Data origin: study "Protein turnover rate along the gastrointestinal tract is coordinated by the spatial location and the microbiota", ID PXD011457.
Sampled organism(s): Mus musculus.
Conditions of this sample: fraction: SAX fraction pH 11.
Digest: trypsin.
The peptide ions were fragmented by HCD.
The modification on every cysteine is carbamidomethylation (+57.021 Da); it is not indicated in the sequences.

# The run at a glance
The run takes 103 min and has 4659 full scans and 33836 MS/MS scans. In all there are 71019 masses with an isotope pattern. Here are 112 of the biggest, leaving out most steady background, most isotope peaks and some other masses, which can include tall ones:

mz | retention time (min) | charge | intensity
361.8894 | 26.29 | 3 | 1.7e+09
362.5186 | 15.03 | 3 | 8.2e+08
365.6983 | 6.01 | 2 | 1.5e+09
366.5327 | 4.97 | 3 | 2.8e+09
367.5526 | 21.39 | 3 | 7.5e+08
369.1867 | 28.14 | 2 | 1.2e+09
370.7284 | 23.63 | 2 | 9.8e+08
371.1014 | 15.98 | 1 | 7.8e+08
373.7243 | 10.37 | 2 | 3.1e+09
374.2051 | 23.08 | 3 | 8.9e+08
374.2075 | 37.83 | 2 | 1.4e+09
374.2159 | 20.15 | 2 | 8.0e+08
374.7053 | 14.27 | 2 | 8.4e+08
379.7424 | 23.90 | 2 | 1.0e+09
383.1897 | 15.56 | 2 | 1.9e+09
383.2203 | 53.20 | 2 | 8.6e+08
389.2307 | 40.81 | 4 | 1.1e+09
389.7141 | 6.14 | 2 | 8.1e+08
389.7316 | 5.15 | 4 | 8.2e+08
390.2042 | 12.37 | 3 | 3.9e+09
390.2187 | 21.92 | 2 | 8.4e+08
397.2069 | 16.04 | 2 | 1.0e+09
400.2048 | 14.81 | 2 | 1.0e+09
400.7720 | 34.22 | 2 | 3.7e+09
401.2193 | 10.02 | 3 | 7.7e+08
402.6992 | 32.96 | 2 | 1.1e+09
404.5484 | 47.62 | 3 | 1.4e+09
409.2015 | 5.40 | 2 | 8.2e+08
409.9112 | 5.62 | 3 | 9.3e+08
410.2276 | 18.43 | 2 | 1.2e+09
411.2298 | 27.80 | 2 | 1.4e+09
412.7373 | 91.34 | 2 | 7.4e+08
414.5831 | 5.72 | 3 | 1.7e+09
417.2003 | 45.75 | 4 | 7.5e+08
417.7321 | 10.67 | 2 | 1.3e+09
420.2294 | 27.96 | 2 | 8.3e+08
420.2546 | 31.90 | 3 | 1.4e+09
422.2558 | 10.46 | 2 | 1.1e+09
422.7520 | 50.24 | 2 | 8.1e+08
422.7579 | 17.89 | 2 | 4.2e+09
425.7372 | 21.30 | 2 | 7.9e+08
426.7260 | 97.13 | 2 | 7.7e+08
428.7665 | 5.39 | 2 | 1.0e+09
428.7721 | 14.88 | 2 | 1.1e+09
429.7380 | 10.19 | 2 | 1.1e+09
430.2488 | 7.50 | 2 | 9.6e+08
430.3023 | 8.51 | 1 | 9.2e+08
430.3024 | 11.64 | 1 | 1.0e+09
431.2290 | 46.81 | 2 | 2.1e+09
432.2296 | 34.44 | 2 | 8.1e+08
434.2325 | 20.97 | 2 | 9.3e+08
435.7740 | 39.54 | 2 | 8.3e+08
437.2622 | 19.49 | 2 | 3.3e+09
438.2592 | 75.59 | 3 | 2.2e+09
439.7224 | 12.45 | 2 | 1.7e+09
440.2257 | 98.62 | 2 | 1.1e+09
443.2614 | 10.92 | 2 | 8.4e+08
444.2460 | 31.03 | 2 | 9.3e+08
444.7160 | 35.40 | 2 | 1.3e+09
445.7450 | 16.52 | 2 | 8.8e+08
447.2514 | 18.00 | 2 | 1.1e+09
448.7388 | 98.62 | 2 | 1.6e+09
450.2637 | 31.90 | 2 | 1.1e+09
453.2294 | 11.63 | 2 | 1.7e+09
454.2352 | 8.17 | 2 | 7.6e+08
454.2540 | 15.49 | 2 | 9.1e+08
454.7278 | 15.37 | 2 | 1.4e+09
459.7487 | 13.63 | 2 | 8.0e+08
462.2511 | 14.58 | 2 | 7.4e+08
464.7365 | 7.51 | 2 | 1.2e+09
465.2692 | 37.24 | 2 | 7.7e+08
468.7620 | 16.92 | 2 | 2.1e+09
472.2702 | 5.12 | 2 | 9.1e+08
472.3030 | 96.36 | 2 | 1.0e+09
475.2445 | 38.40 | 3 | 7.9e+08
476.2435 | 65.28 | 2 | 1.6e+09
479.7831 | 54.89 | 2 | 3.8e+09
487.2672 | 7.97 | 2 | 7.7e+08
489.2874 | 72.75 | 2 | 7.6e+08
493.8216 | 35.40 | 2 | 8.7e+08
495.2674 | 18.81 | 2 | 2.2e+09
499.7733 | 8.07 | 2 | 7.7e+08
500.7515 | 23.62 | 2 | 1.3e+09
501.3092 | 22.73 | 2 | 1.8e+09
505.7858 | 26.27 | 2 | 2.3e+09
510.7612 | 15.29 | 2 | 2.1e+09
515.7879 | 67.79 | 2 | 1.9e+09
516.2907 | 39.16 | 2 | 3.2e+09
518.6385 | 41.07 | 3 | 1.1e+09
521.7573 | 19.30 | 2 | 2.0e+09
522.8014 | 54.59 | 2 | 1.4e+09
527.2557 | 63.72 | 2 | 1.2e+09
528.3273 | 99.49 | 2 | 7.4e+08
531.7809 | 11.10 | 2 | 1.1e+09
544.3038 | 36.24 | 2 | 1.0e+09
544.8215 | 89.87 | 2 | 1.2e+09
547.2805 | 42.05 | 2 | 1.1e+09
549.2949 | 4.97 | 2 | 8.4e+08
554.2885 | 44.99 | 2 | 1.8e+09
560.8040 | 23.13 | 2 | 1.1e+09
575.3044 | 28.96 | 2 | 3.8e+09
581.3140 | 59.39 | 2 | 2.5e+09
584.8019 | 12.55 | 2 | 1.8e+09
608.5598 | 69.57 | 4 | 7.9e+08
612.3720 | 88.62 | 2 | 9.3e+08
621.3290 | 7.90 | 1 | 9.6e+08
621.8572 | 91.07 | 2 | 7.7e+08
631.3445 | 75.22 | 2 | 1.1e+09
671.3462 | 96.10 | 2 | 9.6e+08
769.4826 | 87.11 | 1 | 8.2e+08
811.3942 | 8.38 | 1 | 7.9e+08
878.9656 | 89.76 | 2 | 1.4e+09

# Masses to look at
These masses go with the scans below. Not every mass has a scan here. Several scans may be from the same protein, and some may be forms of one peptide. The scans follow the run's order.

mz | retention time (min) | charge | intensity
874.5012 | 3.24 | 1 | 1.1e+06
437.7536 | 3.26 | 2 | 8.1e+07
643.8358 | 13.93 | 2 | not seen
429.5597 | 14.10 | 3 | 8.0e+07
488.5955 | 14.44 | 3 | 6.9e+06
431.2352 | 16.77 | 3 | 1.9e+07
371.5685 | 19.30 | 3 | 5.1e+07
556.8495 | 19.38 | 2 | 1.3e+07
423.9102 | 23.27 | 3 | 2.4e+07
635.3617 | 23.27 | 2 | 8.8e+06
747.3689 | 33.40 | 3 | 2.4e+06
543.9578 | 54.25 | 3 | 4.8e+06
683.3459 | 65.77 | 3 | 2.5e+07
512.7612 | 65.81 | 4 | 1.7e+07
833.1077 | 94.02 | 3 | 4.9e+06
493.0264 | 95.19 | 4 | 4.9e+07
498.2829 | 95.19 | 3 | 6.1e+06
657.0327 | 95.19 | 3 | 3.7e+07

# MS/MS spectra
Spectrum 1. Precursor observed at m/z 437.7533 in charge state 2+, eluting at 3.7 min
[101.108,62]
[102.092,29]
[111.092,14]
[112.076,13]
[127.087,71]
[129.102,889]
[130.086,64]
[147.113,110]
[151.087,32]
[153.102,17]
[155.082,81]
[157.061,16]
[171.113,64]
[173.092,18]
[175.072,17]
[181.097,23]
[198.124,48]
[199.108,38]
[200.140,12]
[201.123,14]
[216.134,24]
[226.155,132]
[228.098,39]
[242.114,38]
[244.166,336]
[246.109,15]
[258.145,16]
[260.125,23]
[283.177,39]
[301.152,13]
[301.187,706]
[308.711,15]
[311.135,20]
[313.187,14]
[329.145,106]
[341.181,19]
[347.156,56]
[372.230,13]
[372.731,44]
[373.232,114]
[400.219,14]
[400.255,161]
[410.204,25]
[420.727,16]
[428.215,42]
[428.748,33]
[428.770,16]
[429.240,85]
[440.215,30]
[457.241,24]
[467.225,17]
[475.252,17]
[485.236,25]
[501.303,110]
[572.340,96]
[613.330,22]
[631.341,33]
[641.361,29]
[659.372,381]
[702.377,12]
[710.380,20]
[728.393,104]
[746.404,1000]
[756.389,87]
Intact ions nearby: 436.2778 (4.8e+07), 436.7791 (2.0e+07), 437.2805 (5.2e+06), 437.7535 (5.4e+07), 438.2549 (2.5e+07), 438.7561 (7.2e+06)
Matched peaks: {"a1": 101.108, "int GP-CO": 127.087, "y1-H2O": 129.102, "y1-NH3": 130.086, "y1": 147.113, "int GP": 155.082, "int SS-H2O": 157.061, "int AT": 173.092, "int SS": 175.072, "b2-H2O": 198.124, "b2-NH3": 199.108, "int TV": 201.123, "b2": 216.134, "y2-H2O": 226.155, "int SSA-H2O": 228.098, "int SAT-H2O": 242.114, "y2": 244.166, "int SSA": 246.109, "int TVG": 258.145, "int SAT": 260.125, "y3-H2O": 283.177, "y3": 301.187, "int SSAT": 347.156, "y4": 400.255, "precursor-H2O^2+": 428.748, "precursor-NH3^2+": 429.240, "b5-H2O": 457.241, "b5": 475.252, "y5": 501.303, "y6": 572.340, "b7-H2O": 613.330, "b7": 631.341, "y7-H2O": 641.361, "y7": 659.372, "b8-H2O": 710.380, "b8": 728.393, "y8": 746.404}
Likeliest peptide: KSSATVGPK
Confidence in the match: 99%
Other possibilities: nothing close
From: Histone H2AX (H2ax, P27661)

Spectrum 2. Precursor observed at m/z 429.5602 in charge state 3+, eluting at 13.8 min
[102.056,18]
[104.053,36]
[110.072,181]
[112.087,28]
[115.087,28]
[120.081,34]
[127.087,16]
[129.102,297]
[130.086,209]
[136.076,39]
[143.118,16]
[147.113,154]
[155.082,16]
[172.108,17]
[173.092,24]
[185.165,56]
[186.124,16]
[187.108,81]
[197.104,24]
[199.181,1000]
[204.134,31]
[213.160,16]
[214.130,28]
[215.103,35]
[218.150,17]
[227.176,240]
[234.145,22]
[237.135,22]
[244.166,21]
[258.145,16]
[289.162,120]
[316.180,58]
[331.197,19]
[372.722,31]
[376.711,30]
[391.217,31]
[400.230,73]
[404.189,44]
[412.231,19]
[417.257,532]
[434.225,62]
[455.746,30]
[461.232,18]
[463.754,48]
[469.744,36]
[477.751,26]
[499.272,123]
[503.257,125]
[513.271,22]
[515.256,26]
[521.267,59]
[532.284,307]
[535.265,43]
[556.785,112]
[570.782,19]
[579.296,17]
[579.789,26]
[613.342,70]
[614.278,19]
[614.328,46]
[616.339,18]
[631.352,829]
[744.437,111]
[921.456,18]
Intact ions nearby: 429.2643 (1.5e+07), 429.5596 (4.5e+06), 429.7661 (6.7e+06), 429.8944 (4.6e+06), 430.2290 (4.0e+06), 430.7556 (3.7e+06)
Matched peaks: {"imm(E)": 102.056, "imm(M)": 104.053, "imm(R-NH3)": 112.087, "y1-H2O": 129.102, "y1-NH3": 130.086, "y1": 147.113, "a2": 187.108, "b2": 215.103, "y2": 218.150, "y10^3+": 391.217, "b7^2+": 434.225, "b8-NH3^2+": 461.232, "b8^2+": 469.744, "b9^2+": 535.265, "b10^2+": 570.782, "b8-NH3": 921.456}
Likeliest peptide: DVRENPRAMAK
Confidence in the match: 90%
Other possibilities: nothing close
From: Hypoxia up-regulated protein 1 (Hyou1, Q9JKR6)
Likely interfering peptide: LIVDGRGK/2 at m/z 429.26, with y2 204.134, b2 227.176, y4 417.257, y5 532.284, y6 631.352, y7 744.437

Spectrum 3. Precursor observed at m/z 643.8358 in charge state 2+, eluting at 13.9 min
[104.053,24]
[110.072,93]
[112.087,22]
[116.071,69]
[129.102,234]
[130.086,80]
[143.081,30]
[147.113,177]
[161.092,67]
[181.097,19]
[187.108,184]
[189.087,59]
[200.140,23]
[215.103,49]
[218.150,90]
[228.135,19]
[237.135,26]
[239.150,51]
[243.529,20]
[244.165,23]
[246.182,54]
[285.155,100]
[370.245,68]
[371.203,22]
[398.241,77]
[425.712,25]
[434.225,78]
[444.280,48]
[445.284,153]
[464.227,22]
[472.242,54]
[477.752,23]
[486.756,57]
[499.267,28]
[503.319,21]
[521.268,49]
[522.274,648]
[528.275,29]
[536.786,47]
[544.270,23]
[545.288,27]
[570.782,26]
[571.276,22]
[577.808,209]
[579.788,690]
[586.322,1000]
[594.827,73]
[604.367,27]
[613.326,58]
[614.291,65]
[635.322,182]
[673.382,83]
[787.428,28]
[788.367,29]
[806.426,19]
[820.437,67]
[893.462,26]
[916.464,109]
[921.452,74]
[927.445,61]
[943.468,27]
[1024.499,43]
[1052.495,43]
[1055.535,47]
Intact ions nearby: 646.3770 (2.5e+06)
The same neutral mass as scan 2, in a different charge state and at about the same time. Shared peaks include scan 2's b2, b7^2+, b10^2+, y1 and y2.
Matched peaks: {"imm(M)": 104.053, "imm(R-NH3)": 112.087, "y1-H2O": 129.102, "y1-NH3": 130.086, "y1": 147.113, "a2": 187.108, "y2-H2O": 200.140, "b2": 215.103, "y2": 218.150, "b3": 371.203, "b7-NH3^2+": 425.712, "b7^2+": 434.225, "y9-NH3^2+": 528.275, "y9^2+": 536.786, "b10^2+": 570.782, "y10-NH3^2+": 577.808, "y10^2+": 586.322, "b5": 614.291, "precursor-NH3^2+": 635.322, "y6": 673.382, "y7": 787.428, "y8": 916.464, "b8-NH3": 921.452, "b9-NH3": 1052.495, "y9-NH3": 1055.535}
Likeliest peptide: DVRENPRAMAK
Confidence in the match: 99%
Other possibilities: nothing close
From: Hypoxia up-regulated protein 1 (Hyou1, Q9JKR6)

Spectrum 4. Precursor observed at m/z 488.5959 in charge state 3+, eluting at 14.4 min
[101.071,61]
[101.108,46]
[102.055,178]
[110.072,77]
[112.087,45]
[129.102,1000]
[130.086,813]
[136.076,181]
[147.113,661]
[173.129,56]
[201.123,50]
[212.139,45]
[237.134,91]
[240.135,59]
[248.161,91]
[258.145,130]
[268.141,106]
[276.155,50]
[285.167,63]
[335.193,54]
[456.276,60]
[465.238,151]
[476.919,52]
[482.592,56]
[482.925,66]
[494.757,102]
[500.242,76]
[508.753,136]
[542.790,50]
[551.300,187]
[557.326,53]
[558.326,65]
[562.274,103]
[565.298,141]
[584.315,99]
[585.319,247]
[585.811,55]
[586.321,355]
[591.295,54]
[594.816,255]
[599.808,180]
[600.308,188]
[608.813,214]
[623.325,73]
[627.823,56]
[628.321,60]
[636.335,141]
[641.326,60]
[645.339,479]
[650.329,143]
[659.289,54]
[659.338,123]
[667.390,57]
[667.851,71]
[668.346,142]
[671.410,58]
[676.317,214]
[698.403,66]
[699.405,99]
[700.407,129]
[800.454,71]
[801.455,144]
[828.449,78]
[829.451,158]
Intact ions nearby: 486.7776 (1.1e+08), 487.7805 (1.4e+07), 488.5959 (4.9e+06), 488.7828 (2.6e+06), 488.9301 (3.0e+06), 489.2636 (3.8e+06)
Matched peaks: {"a1": 101.071, "imm(K)": 101.108, "imm(R-NH3)": 112.087, "y1-H2O": 129.102, "y1-NH3": 130.086, "imm(Y)": 136.076, "y1": 147.113, "int SL-CO": 173.129, "int SL": 201.123, "y2": 248.161, "b2-NH3": 268.141, "b2": 285.167, "y3": 335.193, "b7^2+": 465.238, "precursor-H2O^3+": 482.592, "precursor-NH3^3+": 482.925, "b8-NH3^2+": 500.242, "b8^2+": 508.753, "b4": 562.274, "b9^2+": 565.298, "b10-H2O^2+": 599.808, "b10-H2O^2+ isotope": 600.308, "b10^2+": 608.813, "b11-H2O^2+": 650.329, "b5-NH3": 659.289, "b11^2+": 659.338, "b5": 676.317}
Likeliest peptide: QRYNNPRSLSTK
Confidence in the match: 99%
Other possibilities: nothing close
From: Vesicle-trafficking protein SEC22a (Sec22a, Q8BH47)

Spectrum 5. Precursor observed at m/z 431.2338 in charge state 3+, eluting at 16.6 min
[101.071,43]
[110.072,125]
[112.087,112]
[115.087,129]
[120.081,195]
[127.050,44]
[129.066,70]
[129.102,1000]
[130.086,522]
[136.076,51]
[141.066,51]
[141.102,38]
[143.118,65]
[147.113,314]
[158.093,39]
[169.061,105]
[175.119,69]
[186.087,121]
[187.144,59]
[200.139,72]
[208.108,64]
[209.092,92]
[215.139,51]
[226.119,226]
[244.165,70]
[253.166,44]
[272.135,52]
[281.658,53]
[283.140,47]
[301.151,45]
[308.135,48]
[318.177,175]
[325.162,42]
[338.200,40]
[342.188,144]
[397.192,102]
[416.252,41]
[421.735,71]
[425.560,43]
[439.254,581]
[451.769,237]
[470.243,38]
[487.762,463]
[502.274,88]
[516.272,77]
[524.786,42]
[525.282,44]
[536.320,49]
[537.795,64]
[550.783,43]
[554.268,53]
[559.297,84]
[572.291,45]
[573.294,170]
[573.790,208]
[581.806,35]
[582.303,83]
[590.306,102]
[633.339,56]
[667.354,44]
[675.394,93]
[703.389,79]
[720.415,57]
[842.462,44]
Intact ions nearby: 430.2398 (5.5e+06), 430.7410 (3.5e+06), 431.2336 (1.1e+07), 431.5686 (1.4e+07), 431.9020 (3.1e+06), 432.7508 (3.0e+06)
Matched peaks: {"imm(Q)": 101.071, "imm(R-NH3)": 112.087, "imm(F)": 120.081, "y1-H2O": 129.102, "y1-NH3": 130.086, "y1": 147.113, "a2": 158.093, "b2-NH3": 169.061, "b2": 186.087, "y3-NH3": 301.151, "y3": 318.177, "b3-NH3": 325.162, "b3": 342.188, "b7-NH3^2+": 421.735, "precursor-NH3^3+": 425.560, "b8^2+": 487.762, "b9^2+": 516.272, "b5-H2O": 572.291, "b10^2+": 573.294, "b5": 590.306, "a6": 675.394, "b6": 703.389, "b7-NH3": 842.462}
Likeliest peptide: GQRFTLRDGNK
Confidence in the match: 99%
Other possibilities: nothing close
From: Elongation factor Tu, mitochondrial (Tufm, Q8BFR5)

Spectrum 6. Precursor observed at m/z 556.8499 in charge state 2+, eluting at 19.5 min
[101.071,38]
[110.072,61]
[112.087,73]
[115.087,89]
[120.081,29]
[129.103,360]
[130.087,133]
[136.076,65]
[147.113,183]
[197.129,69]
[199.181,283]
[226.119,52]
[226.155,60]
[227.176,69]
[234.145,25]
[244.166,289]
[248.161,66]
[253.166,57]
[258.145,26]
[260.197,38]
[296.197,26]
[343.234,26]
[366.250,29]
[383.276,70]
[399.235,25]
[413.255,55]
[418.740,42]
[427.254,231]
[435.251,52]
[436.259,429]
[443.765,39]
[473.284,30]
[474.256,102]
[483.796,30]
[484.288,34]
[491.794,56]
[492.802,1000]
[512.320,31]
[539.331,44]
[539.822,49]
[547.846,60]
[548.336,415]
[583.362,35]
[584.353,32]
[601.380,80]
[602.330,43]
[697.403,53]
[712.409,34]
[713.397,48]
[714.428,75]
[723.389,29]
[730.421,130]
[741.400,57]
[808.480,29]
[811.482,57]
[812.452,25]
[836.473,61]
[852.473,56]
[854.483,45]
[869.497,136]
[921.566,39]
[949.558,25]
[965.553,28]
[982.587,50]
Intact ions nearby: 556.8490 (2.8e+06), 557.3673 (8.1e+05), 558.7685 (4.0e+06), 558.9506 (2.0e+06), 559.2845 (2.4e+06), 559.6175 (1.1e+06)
Matched peaks: {"imm(R-NH3)": 112.087, "y1-H2O": 129.103, "y1-NH3": 130.087, "y1": 147.113, "a2": 199.181, "b2": 227.176, "y2": 260.197, "b3-NH3": 366.250, "b3": 383.276, "int LRE": 399.235, "b7-NH3^2+": 418.740, "b7^2+": 427.254, "y7-NH3^2+": 435.251, "y7^2+": 443.765, "b8^2+": 483.796, "y8-NH3^2+": 491.794, "b4": 512.320, "precursor-H2O^2+": 547.846, "precursor-NH3^2+": 548.336, "b5": 583.362, "y5-NH3": 584.353, "y5": 601.380, "b6": 697.403, "y6-H2O": 712.409, "y6-NH3": 713.397, "y6": 730.421, "b7-NH3": 836.473, "y7-NH3": 869.497, "b8-NH3": 949.558, "y8-NH3": 982.587}
Likeliest peptide: LLREANRLK
Confidence in the match: 99%
Other possibilities: nothing close
From: Hypoxia up-regulated protein 1 (Hyou1, Q9JKR6)

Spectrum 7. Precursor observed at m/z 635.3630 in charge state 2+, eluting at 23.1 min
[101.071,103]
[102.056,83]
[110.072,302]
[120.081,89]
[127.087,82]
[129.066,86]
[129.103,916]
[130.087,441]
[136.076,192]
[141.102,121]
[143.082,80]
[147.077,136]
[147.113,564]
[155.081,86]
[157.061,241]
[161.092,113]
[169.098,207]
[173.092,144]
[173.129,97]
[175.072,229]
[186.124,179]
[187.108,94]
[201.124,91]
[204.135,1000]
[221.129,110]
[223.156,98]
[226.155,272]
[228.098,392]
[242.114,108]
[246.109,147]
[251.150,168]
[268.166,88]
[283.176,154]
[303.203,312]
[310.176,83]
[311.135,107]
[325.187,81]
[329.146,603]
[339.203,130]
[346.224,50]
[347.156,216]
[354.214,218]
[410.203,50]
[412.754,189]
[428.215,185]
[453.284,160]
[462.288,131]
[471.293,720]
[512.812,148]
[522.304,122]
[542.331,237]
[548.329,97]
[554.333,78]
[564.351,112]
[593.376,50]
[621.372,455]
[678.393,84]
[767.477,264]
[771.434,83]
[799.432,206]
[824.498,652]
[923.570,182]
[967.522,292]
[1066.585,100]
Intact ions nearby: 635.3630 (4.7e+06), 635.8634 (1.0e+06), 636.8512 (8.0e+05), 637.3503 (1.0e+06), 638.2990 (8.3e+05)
Matched peaks: {"int GP-CO": 127.087, "y1-H2O": 129.103, "y1-NH3": 130.087, "int AP-CO": 141.102, "a2": 147.077, "y1": 147.113, "int GP": 155.081, "b2-H2O": 157.061, "int AP": 169.098, "int AT": 173.092, "int TV-CO": 173.129, "b2": 175.072, "y2-H2O": 186.124, "y2-NH3": 187.108, "int TV": 201.124, "y2": 204.135, "int PK": 226.155, "b3-H2O": 228.098, "b3": 246.109, "int PAV": 268.166, "int GPK": 283.176, "y3": 303.203, "int PAVG": 325.187, "b4-H2O": 329.146, "int APAV": 339.203, "b4": 347.156, "int GPKA": 354.214, "y9^2+": 412.754, "b5-H2O": 428.215, "y10^2+": 462.288, "y5": 471.293, "y11^2+": 512.812, "y6": 542.331, "y12^2+": 548.329, "int PKAPAV": 564.351, "y8": 767.477, "a9": 771.434, "b9": 799.432, "y9": 824.498, "y10": 923.570, "b11": 967.522, "b12": 1066.585}
Likeliest peptide: SSATVGPKAPAVGK
Confidence in the match: 99%
Other possibilities: nothing close
From: Histone H2AX (H2ax, P27661)

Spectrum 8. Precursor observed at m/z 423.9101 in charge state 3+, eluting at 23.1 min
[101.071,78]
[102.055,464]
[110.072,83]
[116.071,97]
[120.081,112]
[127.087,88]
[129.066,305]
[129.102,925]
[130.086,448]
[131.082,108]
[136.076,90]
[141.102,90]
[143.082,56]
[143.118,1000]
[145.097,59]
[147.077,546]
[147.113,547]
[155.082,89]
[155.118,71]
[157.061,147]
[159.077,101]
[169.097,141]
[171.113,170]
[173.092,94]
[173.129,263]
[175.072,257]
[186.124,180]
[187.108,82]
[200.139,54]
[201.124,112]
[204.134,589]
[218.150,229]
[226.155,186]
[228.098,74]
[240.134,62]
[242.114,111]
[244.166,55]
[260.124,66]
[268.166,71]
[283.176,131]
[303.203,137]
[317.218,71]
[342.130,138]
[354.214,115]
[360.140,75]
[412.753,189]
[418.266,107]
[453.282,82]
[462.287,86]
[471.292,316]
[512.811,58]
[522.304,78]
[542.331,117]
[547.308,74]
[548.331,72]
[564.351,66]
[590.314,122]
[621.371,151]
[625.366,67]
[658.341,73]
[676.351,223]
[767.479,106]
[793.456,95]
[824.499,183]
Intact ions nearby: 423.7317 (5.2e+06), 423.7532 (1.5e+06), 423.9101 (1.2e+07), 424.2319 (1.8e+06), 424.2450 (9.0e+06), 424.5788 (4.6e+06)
Same neutral mass as scan 7, in a different charge state and at about the same time. Recurring here: scan 7's y5, y6, y8, y9, y9^2+, y10^2+, y11^2+ and y12^2+.
Matched peaks: {"y1-H2O": 129.102, "y1-NH3": 130.086, "a2": 147.077, "y1": 147.113, "b2-H2O": 157.061, "b2": 175.072, "y2-H2O": 186.124, "y2-NH3": 187.108, "y2": 204.134, "b3-H2O": 228.098, "int APA": 240.134, "int SAT-H2O": 242.114, "int SAT": 260.124, "int PAV": 268.166, "int GPK": 283.176, "y3": 303.203, "int GPKA": 354.214, "y9^2+": 412.753, "y10^2+": 462.287, "y5": 471.292, "y11^2+": 512.811, "y6": 542.331, "y12^2+": 548.331, "int PKAPAV": 564.351, "y8": 767.479, "y9": 824.499}
Likeliest peptide: SSATVGPKAPAVGK
Confidence in the match: 99%
Other possibilities: nothing close
From: Histone H2AX (H2ax, P27661)
Likely interfering peptide: GLEETVAK/2 at m/z 423.73, with b2 171.113, y2 218.150, y3 317.218, y4 418.266, y5 547.308, y6 676.351

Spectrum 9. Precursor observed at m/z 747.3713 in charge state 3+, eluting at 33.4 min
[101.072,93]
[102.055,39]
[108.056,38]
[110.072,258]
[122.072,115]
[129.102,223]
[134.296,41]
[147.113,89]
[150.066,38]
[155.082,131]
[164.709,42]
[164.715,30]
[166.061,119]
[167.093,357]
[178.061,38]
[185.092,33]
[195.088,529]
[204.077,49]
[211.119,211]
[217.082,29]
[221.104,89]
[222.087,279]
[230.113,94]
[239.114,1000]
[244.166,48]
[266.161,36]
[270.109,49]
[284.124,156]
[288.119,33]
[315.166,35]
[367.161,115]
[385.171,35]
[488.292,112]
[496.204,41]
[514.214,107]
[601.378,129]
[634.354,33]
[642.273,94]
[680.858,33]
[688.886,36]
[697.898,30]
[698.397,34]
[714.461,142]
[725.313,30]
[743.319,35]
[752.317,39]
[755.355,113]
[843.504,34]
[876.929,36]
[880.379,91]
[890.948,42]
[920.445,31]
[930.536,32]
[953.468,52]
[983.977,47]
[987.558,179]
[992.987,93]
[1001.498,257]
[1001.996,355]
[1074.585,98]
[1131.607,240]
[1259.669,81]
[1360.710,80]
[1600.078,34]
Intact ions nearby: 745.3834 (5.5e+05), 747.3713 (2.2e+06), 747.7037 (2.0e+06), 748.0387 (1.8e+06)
Matched peaks: {"imm(Q)": 101.072, "imm(E)": 102.055, "imm(H)": 110.072, "y1-H2O": 129.102, "y1": 147.113, "int PG": 155.082, "a2": 211.119, "int SE": 217.082, "b2-H2O": 221.104, "int QT": 230.113, "b2": 239.114, "int GET-H2O": 270.109, "int PGE": 284.124, "int GET": 288.119, "y3-NH3": 315.166, "int PGET": 385.171, "y4": 488.292, "int PGETE": 514.214, "y5": 601.378, "int PGETEQ": 642.273, "y13^2+": 680.858, "y6": 714.461, "b7": 752.317, "y7": 843.504, "b8": 880.379, "y8": 930.536, "y9": 987.558, "y19-NH3^2+": 992.987, "y19^2+": 1001.498, "y19^2+ isotope": 1001.996, "y10": 1074.585, "y11": 1131.607, "y12": 1259.669, "y13": 1360.710}
Likeliest peptide: THPGETEQTQGSGSELLRQGK
Confidence in the match: 99%
Other possibilities: nothing close
From: Rho guanine nucleotide exchange factor 5 (Arhgef5, E9Q7D5)

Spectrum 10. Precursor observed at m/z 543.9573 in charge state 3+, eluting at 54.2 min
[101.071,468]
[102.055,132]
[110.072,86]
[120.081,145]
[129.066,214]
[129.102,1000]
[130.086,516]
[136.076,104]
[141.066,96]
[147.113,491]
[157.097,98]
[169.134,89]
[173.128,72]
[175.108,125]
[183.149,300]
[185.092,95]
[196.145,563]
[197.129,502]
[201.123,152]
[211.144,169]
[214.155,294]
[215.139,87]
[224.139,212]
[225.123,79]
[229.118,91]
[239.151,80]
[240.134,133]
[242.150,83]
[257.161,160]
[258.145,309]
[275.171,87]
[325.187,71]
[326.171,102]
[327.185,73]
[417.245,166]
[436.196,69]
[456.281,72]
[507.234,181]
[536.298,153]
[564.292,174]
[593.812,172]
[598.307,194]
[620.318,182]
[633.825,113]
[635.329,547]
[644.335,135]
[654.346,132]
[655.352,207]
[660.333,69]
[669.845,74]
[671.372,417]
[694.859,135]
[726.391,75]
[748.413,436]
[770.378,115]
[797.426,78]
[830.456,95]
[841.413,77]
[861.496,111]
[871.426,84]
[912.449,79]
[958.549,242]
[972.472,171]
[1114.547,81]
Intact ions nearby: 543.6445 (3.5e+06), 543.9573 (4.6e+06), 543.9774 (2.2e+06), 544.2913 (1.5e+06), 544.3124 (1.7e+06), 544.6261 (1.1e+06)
Matched peaks: {"a1": 101.071, "y1-H2O": 129.102, "y1-NH3": 130.086, "y1": 147.113, "a2": 214.155, "b2-H2O": 224.139, "b2-NH3": 225.123, "b2": 242.150, "y2-H2O": 257.161, "y2-NH3": 258.145, "y2": 275.171, "b3-H2O": 325.187, "b3-NH3": 326.171, "y4": 417.245, "y11^2+": 536.298, "y12^2+": 593.812, "b12-H2O^2+": 598.307, "b13-H2O^2+": 633.825, "y13-H2O^2+": 635.329, "y13^2+": 644.335, "y7": 660.333, "y14^2+": 694.859}
Likeliest peptide: QLTTDAARIGADAAQK
Confidence in the match: 99%
Other possibilities: nothing close
From: Mediator of RNA polymerase II transcription subunit 8 (Med8, Q9D7W5)
Likely interfering peptide: KVDLSQPLIATCRK/3 at m/z 543.64, with b4 456.281, y4 564.292, b6 671.372, y6 748.413, y7 861.496, y8 958.549

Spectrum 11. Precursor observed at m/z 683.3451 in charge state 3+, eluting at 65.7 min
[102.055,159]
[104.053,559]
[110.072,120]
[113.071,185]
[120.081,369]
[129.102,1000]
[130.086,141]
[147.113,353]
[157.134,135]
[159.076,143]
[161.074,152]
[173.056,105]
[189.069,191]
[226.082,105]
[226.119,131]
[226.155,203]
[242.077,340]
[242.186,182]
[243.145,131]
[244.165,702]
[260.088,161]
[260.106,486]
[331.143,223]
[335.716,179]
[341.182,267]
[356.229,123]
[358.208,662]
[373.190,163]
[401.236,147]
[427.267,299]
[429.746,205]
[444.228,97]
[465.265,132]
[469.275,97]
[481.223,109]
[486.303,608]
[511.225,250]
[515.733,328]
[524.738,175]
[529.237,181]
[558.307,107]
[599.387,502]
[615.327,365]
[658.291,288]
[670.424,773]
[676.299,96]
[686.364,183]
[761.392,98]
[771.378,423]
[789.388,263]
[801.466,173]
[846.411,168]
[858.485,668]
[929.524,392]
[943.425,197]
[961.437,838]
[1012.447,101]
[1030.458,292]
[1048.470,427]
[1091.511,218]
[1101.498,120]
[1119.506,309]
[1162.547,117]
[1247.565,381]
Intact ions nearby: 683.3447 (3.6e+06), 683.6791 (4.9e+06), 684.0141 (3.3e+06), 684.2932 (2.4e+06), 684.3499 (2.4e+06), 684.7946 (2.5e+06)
Matched peaks: {"a1": 102.055, "imm(M)": 104.053, "imm(F)": 120.081, "y1-H2O": 129.102, "y1-NH3": 130.086, "y1": 147.113, "int SA": 159.076, "int GM-CO": 161.074, "int GD": 173.056, "int GM": 189.069, "b2-H2O": 226.082, "y2-H2O": 226.155, "int GDS-H2O": 242.077, "int IK": 242.186, "int KN": 243.145, "y2": 244.165, "int GDS": 260.088, "int AGM": 260.106, "int AAGM": 331.143, "y6^2+": 335.716, "y3-NH3": 341.182, "int IKN": 356.229, "y3": 358.208, "int GMAI": 373.190, "y7^2+": 401.236, "int AIKN": 427.267, "y8^2+": 429.746, "y9^2+": 465.265, "y4-NH3": 469.275, "b8^2+": 481.223, "y4": 486.303, "b4-H2O": 511.225, "b9-H2O^2+": 515.733, "b9^2+": 524.738, "b4": 529.237, "y5": 599.387, "b5-H2O": 658.291, "y6": 670.424, "b5": 676.299, "a6": 761.392, "b6-H2O": 771.378, "b6": 789.388, "y7": 801.466, "b7": 846.411, "y8": 858.485, "y9": 929.524, "b8-H2O": 943.425, "b8": 961.437, "b9-H2O": 1030.458, "b9": 1048.470, "a10": 1091.511, "b10-H2O": 1101.498, "b10": 1119.506, "b12": 1247.565}
Likeliest peptide: ENERFLGDSAAGMAIKNPK
Confidence in the match: 99%
Other possibilities: nothing close
From: Hypoxia up-regulated protein 1 (Hyou1, Q9JKR6)

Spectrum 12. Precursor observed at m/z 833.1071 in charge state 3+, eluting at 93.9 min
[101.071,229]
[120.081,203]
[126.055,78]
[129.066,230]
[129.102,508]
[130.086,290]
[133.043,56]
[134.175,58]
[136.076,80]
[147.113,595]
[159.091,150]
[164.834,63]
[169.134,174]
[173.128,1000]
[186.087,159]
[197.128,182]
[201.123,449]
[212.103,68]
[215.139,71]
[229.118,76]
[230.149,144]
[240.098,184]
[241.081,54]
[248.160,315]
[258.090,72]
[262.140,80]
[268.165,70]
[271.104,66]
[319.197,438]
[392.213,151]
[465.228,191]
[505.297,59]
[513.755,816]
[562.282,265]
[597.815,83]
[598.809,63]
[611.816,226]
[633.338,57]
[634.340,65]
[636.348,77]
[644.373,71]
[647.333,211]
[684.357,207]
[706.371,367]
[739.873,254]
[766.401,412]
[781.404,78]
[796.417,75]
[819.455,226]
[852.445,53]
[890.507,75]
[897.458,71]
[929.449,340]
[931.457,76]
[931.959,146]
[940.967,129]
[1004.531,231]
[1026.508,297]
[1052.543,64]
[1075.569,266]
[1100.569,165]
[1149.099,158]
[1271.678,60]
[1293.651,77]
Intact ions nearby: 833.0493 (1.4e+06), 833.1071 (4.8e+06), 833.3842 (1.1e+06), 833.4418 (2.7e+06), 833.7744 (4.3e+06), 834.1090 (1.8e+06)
Matched peaks: {"imm(Q)": 101.071, "y1-H2O": 129.102, "y1-NH3": 130.086, "imm(C(cam))": 133.043, "y1": 147.113, "a2": 173.128, "b2": 201.123, "y2-H2O": 230.149, "y2": 248.160, "int PVA": 268.165, "y3": 319.197, "y5": 505.297, "y13^2+": 636.348, "y7": 706.371, "y22^3+": 766.401, "y8": 819.455, "b8": 897.458, "y10": 1004.531, "y11": 1075.569, "y21^2+": 1100.569, "y22^2+": 1149.099, "y13": 1271.678}
Likeliest peptide: TVPPCVSRSLEPVAGQLSNSVATK
Confidence in the match: 99%
Other possibilities: nothing close
From: Enhancer of mRNA-decapping protein 4 (Edc4, Q3UJB9)
Likely interfering peptide: EQGQNLARQWCNCAFLESSAK/3 at m/z 833.05, with y4 392.213, y6 634.340, y7 781.404, y8 852.445

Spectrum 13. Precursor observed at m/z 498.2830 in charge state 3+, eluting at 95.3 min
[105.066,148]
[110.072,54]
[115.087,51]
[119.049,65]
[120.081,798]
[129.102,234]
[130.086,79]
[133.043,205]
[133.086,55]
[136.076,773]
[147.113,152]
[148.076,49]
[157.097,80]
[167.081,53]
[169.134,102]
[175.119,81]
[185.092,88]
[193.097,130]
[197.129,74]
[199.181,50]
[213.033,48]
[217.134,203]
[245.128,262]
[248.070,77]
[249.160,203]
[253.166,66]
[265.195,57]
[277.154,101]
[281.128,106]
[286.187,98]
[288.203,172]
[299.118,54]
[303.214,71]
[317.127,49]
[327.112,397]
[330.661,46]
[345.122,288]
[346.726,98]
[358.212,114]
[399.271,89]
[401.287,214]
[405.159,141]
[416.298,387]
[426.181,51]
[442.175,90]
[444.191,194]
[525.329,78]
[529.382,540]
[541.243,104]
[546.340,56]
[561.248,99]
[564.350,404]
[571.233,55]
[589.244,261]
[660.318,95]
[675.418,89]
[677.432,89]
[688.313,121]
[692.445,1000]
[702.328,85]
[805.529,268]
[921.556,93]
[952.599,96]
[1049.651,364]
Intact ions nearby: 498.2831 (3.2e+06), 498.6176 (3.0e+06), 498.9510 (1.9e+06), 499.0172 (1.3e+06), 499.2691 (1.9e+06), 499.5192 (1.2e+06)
Matched peaks: {"imm(F)": 120.081, "y1-H2O": 129.102, "y1-NH3": 130.086, "imm(C(cam))": 133.043, "imm(Y)": 136.076, "y1": 147.113, "int PS-CO": 157.097, "int PS-H2O": 167.081, "a2": 169.134, "int PS": 185.092, "b2": 197.129, "int PF-CO": 217.134, "int PF": 245.128, "int SC": 248.070, "int IY-CO": 249.160, "y4^2+": 265.195, "int IY": 277.154, "y2-NH3": 286.187, "y2": 303.214, "int PSC-H2O": 327.112, "int PSC": 345.122, "y5^2+": 346.726, "int PFI": 358.212, "y3-NH3": 399.271, "int CPF": 405.159, "y3": 416.298, "b4-H2O": 426.181, "int PSCP": 442.175, "b4": 444.191, "y8^2+": 525.329, "y4": 529.382, "b5": 541.243, "int YIIR": 546.340, "int PSCPF": 589.244, "a6": 660.318, "y5-NH3": 675.418, "b6": 688.313, "y5": 692.445, "int PSCPFI": 702.328, "y6": 805.529, "y7": 952.599, "y8": 1049.651}
Likeliest peptide: VPSCPFIYIIRK
Confidence in the match: 99%
Other possibilities: nothing close
From: Nuclear pore complex protein Nup85 (Nup85, Q8R480)

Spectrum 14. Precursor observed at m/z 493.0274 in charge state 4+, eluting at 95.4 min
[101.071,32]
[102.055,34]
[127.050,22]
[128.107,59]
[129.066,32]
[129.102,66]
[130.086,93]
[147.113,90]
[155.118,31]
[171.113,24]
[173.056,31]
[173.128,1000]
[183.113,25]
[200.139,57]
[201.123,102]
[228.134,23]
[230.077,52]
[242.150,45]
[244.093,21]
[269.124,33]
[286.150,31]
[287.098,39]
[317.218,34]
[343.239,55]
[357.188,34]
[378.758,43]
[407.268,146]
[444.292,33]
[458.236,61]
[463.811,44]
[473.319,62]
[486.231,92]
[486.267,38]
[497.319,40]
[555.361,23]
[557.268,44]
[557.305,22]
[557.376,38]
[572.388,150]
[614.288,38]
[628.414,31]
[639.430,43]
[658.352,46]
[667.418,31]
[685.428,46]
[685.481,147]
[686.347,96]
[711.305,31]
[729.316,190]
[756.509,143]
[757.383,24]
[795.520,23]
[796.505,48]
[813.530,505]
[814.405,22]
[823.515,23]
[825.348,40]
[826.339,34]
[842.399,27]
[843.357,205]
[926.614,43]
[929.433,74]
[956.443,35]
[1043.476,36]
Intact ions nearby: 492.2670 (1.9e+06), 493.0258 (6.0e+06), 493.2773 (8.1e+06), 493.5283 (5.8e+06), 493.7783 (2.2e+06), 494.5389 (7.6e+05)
Matched peaks: {"int AG-CO": 101.071, "imm(E)": 102.055, "int AG": 129.066, "y1-H2O": 129.102, "y1-NH3": 130.086, "y1": 147.113, "int LG": 171.113, "int GD": 173.056, "a2": 173.128, "b2-H2O": 183.113, "int NL-CO": 200.139, "b2": 201.123, "int NL": 228.134, "int DN": 230.077, "int LGA": 242.150, "int AGD": 244.093, "int ER": 286.150, "int GDN": 287.098, "y3": 317.218, "y6^2+": 343.239, "int ERA": 357.188, "y7^2+": 378.758, "y8^2+": 407.268, "y9^2+": 463.811, "y4": 473.319, "int ERAE": 486.231, "b4": 486.267, "y5-NH3": 555.361, "b5": 557.305, "y5": 572.388, "a6": 658.352, "b6": 686.347, "y7": 756.509, "b7": 757.383, "y8-NH3": 796.505, "y8": 813.530, "b8": 814.405, "y9": 926.614, "b9": 929.433, "b10": 1043.476}
Likeliest peptide: SLERAEAGDNLGALVRGLK
Confidence in the match: 99%
Other possibilities: nothing close
From: Elongation factor Tu, mitochondrial (Tufm, Q8BFR5)

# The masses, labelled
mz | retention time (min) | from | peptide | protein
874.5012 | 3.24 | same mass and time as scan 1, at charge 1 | KSSATVGPK | H2ax
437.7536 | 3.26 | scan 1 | KSSATVGPK | H2ax
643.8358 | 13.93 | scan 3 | DVRENPRAMAK | Hyou1
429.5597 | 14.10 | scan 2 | DVRENPRAMAK | Hyou1
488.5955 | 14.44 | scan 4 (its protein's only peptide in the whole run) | QRYNNPRSLSTK | Sec22a (rests on one peptide)
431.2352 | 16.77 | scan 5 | GQRFTLRDGNK | Tufm
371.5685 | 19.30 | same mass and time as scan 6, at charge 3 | LLREANRLK | Hyou1
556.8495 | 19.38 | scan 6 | LLREANRLK | Hyou1
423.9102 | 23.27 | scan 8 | SSATVGPKAPAVGK | H2ax
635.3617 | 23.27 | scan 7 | SSATVGPKAPAVGK | H2ax
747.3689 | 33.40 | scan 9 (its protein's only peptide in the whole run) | THPGETEQTQGSGSELLRQGK | Arhgef5 (rests on one peptide)
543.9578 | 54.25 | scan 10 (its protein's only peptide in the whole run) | QLTTDAARIGADAAQK | Med8 (rests on one peptide)
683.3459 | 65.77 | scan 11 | ENERFLGDSAAGMAIKNPK | Hyou1
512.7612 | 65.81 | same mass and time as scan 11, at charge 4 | ENERFLGDSAAGMAIKNPK | Hyou1
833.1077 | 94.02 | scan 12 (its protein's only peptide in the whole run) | TVPPCVSRSLEPVAGQLSNSVATK | Edc4 (rests on one peptide)
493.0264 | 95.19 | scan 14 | SLERAEAGDNLGALVRGLK | Tufm
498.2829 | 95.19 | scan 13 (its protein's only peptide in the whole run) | VPSCPFIYIIRK | Nup85 (rests on one peptide)
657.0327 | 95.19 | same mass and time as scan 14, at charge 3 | SLERAEAGDNLGALVRGLK | Tufm

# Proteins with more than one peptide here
- Scans 1, 7 and 8: 2 peptides of Histone H2AX (H2ax, P27661). These scans cover residues 120-134 of its 143 residues.
- Scans 2, 3, 6 and 11: 3 peptides of Hypoxia up-regulated protein 1 (Hyou1, Q9JKR6). These scans cover residues 76-94 and 298-317 of its 999 residues.
- Scans 5 and 14: 2 peptides of Elongation factor Tu, mitochondrial (Tufm, Q8BFR5). These scans cover residues 312-330 and 419-429 of its 452 residues.